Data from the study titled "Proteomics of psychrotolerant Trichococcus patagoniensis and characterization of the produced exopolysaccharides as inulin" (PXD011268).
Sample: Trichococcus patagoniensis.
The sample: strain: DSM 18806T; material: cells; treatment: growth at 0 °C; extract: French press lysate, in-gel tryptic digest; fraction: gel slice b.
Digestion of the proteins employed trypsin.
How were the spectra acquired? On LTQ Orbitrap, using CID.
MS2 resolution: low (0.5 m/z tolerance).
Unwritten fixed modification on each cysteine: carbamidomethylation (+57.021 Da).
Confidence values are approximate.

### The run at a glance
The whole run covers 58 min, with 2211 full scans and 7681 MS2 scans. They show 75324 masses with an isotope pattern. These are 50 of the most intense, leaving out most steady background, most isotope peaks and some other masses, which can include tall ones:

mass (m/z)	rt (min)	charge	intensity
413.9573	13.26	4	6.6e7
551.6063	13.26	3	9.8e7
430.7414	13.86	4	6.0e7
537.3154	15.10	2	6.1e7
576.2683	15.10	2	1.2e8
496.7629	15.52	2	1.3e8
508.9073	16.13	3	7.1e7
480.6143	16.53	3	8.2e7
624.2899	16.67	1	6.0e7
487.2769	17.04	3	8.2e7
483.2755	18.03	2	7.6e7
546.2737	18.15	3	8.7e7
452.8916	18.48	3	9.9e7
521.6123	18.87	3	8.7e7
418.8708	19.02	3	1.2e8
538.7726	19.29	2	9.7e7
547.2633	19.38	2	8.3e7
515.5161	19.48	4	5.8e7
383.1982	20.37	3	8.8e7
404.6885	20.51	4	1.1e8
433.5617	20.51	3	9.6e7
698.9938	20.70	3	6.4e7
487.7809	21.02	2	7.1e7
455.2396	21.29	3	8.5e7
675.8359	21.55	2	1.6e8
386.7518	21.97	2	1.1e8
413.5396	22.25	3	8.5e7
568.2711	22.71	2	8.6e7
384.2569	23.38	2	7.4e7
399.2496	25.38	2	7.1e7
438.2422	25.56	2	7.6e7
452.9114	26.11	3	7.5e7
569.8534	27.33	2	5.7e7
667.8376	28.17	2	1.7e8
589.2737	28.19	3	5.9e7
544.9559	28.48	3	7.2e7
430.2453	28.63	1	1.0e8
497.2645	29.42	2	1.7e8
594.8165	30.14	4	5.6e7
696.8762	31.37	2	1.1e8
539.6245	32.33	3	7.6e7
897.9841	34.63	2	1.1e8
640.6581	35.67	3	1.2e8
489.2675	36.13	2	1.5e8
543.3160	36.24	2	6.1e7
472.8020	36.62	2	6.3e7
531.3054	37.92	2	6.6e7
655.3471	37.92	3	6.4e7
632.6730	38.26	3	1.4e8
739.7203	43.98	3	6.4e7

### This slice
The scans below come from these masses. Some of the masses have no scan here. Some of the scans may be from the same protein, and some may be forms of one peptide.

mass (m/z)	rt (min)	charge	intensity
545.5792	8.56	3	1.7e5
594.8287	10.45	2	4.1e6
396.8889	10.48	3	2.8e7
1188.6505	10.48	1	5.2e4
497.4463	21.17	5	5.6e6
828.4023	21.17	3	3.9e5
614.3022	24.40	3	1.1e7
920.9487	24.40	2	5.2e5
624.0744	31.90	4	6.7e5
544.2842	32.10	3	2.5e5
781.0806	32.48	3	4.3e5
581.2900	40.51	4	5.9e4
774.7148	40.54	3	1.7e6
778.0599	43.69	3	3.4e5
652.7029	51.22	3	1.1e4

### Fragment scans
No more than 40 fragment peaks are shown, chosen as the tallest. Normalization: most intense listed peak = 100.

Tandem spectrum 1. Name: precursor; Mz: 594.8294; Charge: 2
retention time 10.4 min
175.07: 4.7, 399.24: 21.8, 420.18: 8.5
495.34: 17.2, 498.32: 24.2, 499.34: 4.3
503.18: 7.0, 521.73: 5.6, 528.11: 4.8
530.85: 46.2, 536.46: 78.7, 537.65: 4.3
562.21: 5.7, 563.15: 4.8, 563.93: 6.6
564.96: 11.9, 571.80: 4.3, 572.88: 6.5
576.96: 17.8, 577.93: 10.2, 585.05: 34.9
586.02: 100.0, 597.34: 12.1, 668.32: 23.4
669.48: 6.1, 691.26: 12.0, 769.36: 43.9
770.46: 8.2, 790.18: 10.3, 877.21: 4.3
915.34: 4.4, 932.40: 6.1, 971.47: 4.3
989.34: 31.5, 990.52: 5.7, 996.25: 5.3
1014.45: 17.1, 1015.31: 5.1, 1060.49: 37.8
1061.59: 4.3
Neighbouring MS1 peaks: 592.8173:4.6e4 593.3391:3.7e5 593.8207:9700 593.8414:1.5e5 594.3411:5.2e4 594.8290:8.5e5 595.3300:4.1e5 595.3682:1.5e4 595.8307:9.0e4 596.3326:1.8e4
Fragment matches:
175.07 y1
399.24 y3
498.32 y4
597.34 y5
668.32 y6
769.36 y7
932.40 y8
989.34 y9
495.34 y9^2
1060.49 y10
530.85 y10^2
420.18 b4
691.26 b7
1014.45 b10
915.34 y8-NH3
971.47 y9-H2O
521.73 y10-H2O^2
503.18 b5-H2O
586.02 parent-H2O^2
499.34 y4 M+1
669.48 y6 M+1
770.46 y7 M+1
990.52 y9 M+1
1015.31 b10 M+1
1061.59 y10 M+1
Best match: KAGYTAVVSHR, near certain
From: Enolase (eno, A0A2T5IN80)

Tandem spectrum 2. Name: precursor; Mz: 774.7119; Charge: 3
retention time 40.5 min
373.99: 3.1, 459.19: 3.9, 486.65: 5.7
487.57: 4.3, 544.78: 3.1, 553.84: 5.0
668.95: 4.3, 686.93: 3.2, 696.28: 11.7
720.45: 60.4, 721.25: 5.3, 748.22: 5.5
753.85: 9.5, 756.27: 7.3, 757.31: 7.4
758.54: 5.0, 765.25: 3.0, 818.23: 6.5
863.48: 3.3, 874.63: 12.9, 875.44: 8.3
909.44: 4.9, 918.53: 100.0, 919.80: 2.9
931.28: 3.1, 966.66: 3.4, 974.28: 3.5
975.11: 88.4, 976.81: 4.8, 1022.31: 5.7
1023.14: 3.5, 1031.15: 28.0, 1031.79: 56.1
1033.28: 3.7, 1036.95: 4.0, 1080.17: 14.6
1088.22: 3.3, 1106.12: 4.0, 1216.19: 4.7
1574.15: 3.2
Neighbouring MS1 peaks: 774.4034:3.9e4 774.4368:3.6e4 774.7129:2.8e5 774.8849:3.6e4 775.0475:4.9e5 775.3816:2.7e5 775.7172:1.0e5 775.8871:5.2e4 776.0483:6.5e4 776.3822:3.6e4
Fragment matches:
748.22 y6
1106.12 y9
696.28 y12^2
753.85 y13^2
818.23 y14^2
874.63 y15^2
918.53 y16^2
975.11 y17^2
1031.79 y18^2
1080.17 y19^2
720.45 y19^3
373.99 b3
931.28 b8
1216.19 b11
1022.31 y18-H2O^2
Best match: YPIISIEDGLDENDWEGTKK, near certain
From: Enolase (eno, A0A2T5IN80)

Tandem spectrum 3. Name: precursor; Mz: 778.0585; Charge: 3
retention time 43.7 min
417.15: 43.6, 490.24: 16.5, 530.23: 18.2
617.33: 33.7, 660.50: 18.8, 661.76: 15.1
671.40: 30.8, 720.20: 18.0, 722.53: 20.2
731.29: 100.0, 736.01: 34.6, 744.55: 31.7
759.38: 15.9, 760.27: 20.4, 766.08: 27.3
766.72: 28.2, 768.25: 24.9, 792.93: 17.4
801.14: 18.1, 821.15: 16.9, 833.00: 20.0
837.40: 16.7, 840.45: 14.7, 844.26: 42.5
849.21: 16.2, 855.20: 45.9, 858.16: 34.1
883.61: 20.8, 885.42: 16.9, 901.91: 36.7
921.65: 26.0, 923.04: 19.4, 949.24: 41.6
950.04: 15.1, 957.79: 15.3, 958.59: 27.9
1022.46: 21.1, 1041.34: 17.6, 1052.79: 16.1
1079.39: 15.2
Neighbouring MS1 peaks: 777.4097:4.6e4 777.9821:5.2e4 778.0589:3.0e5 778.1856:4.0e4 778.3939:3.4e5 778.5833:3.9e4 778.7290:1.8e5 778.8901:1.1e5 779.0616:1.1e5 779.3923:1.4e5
Fragment matches:
417.15 y3
530.23 y4
617.33 y5
731.29 y6
844.26 y7
1052.79 y18^2
490.24 b4
1041.34 b9
671.40 b12^2
744.55 b13^2
858.16 b15^2
901.91 b16^2
958.59 b17^2
1022.46 b18^2
1079.39 b19^2
736.01 b13-H2O^2
Best match: VKYVSSETFANDFINSIQNR, near certain
From: Chromosomal replication initiator protein DnaA (dnaA, A0A2T5IIL0)

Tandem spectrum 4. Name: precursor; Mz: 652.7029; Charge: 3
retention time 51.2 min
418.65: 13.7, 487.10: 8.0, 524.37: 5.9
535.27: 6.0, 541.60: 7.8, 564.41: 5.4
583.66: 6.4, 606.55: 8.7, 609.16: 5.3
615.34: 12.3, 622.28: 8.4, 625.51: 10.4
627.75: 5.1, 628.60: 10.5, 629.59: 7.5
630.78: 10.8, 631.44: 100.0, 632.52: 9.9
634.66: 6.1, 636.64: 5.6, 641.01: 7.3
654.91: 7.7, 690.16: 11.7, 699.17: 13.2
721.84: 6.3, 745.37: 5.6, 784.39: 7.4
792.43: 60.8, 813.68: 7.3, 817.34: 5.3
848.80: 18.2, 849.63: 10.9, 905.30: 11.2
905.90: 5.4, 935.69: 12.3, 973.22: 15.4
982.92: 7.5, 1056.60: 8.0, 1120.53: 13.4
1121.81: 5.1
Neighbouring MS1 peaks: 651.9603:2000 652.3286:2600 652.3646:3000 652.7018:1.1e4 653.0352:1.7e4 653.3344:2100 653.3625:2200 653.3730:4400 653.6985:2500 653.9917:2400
Fragment matches:
699.17 y7
418.65 y8^2
541.60 y10^2
606.55 y11^2
745.37 b7
973.22 b9
487.10 b9^2
1120.53 b10
792.43 b15^2
848.80 b16^2
Best match: EALRM[Oxidation]GAEVFHALAAILK, near certain
From: Enolase (eno, A0A2T5IN80)

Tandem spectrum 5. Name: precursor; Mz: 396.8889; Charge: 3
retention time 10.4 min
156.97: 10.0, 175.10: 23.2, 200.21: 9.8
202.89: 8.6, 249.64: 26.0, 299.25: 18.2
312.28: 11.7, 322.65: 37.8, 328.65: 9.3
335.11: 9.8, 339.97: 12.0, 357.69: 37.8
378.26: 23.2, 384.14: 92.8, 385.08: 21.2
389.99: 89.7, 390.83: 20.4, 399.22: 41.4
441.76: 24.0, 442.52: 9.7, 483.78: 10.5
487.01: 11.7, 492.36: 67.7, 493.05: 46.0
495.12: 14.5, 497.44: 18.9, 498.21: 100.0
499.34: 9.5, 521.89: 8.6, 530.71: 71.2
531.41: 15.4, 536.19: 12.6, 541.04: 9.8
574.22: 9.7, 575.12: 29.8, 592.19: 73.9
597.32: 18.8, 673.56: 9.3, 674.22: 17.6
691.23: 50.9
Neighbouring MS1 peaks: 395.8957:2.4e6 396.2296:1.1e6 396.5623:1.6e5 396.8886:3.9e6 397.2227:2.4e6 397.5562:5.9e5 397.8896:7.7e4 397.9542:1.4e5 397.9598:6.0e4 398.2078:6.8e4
The same neutral mass as scan 1, at another charge and at about the same time. The peaks in common include that scan's b7, y1, y3, y4, y5, y9^2 and y10^2.
Fragment matches:
175.10 y1
312.28 y2
399.22 y3
498.21 y4
249.64 y4^2
597.32 y5
299.25 y5^2
335.11 y6^2
495.12 y9^2
530.71 y10^2
592.19 b6
691.23 b7
574.22 b6-H2O
200.21 y3^2 or b2
499.34 y4 M+1
Best match: KAGYTAVVSHR, near certain
From: Enolase (eno, A0A2T5IN80)

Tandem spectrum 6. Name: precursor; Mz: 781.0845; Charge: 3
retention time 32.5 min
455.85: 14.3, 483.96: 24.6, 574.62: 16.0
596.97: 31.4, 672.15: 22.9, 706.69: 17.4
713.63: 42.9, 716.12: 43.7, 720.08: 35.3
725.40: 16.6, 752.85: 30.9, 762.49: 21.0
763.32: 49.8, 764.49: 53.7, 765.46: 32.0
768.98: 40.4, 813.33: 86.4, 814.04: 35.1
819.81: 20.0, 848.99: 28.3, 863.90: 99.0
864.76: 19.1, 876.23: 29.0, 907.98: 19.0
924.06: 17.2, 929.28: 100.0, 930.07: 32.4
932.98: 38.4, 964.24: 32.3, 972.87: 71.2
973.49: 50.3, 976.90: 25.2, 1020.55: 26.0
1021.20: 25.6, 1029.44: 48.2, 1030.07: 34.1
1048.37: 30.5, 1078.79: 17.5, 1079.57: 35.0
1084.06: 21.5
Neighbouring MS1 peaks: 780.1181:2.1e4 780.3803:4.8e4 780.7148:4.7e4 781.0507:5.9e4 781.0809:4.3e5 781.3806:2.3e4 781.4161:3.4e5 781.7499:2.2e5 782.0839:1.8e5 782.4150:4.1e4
Fragment matches:
863.90 y15^2
972.87 y17^2
1029.44 y18^2
1078.79 y19^2
483.96 b5
716.12 b7
706.69 b13^2
819.81 b15^2
876.23 b16^2
932.98 b17^2
976.90 b18^2
1084.06 b20^2
1020.55 y18-H2O^2
924.06 b17-H2O^2
813.33 b8 or y14^2
929.28 y8 or y16^2
Best match: AIVLSMTPAERENPELLSQSR, near certain
From: Signal recognition particle protein (ffh, A0A2T5IAF9)

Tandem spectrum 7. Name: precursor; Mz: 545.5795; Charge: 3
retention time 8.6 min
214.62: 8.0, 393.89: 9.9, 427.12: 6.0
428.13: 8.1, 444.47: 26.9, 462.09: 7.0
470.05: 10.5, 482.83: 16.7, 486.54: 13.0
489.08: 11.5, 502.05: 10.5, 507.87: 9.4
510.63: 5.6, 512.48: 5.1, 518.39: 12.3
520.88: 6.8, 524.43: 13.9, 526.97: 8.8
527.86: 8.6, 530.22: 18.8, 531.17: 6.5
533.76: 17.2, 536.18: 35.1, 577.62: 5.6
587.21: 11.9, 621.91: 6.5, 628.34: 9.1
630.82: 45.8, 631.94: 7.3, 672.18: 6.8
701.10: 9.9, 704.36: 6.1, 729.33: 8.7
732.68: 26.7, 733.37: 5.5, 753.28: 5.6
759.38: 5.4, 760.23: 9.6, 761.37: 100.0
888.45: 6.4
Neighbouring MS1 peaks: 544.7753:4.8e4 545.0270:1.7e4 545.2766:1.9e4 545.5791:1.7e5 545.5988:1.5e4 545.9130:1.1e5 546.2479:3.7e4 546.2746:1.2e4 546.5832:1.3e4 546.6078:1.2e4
Fragment matches:
428.13 y3
214.62 y3^2
672.18 y5
729.33 y6
393.89 y7^2
486.54 y9^2
530.22 y10^2
587.21 y11^2
630.82 y12^2
704.36 y13^2
470.05 y13^3
732.68 y14^2
489.08 y14^3
761.37 y15^2
462.09 b5
621.91 y12-H2O^2
888.45 b10-H2O
Best match: LGGM[Oxidation]SNSGEGGEDPRR, near certain
From: Glutamate synthase (NADH) large subunit (C8U37_10539, A0A2T5IMV9)

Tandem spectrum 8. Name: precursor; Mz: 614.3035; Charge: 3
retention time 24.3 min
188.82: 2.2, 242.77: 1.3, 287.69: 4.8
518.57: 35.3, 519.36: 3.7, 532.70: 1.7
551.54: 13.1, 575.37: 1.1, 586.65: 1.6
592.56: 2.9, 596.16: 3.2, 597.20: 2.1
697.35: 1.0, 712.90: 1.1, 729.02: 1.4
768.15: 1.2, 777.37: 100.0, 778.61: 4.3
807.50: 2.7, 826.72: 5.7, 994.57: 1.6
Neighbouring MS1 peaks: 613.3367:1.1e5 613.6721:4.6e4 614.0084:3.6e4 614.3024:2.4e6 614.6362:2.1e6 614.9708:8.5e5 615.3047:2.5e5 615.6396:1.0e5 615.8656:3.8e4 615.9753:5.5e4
Fragment matches:
826.72 y16^2
551.54 y16^3
188.82 b2
518.57 y15^3 or y9-H2O^2
777.37 y15^2 or b16^2
Best match: GMVPSGASTGEHEAIELR, very likely
From: Enolase (eno, A0A2T5IN80)

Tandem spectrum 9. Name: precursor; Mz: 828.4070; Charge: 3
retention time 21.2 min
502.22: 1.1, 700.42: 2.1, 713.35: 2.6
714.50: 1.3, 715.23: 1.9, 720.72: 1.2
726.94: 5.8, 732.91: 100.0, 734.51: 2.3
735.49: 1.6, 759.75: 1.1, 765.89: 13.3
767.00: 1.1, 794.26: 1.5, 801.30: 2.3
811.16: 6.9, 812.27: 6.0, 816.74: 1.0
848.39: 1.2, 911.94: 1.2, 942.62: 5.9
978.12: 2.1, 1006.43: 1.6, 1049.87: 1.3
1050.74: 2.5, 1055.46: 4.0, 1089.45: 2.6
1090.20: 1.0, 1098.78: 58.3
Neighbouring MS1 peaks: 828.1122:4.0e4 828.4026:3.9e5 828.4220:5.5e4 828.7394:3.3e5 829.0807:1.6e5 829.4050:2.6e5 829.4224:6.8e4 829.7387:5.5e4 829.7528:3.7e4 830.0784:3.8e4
Fragment matches:
942.62 y17^2
978.12 y18^2
700.42 y20^3
1098.78 y21^2
732.91 y21^3
765.89 y22^3
1055.46 b21^2
1089.45 y21-H2O^2
Best match: GMVPSGASTGEHEAIELRDGDKAR, very likely
From: Enolase (eno, A0A2T5IN80)

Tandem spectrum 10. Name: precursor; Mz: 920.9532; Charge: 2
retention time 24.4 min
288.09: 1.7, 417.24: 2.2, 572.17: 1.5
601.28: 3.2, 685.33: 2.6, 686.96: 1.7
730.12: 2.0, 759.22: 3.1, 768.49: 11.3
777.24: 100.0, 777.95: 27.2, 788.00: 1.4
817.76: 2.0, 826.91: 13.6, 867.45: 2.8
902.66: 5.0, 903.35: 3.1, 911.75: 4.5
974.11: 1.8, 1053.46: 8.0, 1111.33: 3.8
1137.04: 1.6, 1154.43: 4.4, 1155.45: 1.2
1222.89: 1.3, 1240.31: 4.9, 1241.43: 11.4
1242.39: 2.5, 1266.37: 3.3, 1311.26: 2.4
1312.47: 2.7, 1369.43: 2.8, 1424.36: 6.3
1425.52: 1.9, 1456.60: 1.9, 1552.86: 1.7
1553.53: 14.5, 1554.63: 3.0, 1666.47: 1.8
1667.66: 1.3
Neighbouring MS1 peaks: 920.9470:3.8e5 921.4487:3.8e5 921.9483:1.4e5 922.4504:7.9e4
Fragment matches:
417.24 y3
601.28 y5
730.12 y6
867.45 y7
1053.46 y9
1154.43 y10
1241.43 y11
1312.47 y12
1369.43 y13
685.33 y13^2
826.91 y16^2
1111.33 b12
1240.31 b13
1311.26 b14
1424.36 b15
768.49 y15-H2O^2 or b16-H2O^2
777.24 y15^2 or b16^2
1553.53 y15 or b16
911.75 parent-H2O^2
1155.45 y10 M+1
1242.39 y11 M+1
1425.52 b15 M+1
Best match: GMVPSGASTGEHEAIELR, near certain
From: Enolase (eno, A0A2T5IN80)

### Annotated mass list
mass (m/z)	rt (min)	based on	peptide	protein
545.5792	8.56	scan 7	LGGM[Oxidation]SNSGEGGEDPRR	Glutamate synthase (NADH) large subunit (A0A2T5IMV9)
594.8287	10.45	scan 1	KAGYTAVVSHR	eno
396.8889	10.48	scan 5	KAGYTAVVSHR	eno
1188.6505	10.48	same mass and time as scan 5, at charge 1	KAGYTAVVSHR	eno
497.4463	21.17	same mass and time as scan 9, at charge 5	GMVPSGASTGEHEAIELRDGDKAR	eno
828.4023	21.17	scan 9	GMVPSGASTGEHEAIELRDGDKAR	eno
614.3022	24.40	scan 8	GMVPSGASTGEHEAIELR	eno
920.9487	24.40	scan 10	GMVPSGASTGEHEAIELR	eno
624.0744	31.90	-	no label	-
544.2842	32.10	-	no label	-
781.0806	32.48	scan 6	AIVLSMTPAERENPELLSQSR	ffh
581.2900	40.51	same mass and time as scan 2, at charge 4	YPIISIEDGLDENDWEGTKK	eno
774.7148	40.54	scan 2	YPIISIEDGLDENDWEGTKK	eno
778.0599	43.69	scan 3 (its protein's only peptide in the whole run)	VKYVSSETFANDFINSIQNR	dnaA (rests on one peptide)
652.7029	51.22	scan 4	EALRM[Oxidation]GAEVFHALAAILK	eno

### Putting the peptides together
- Scans 1, 2, 4, 5, 8, 9 and 10: 5 peptides of Enolase (eno, A0A2T5IN80). These scans cover residues 35-58, 177-194, 282-301 and 359-369 of its 432 residues.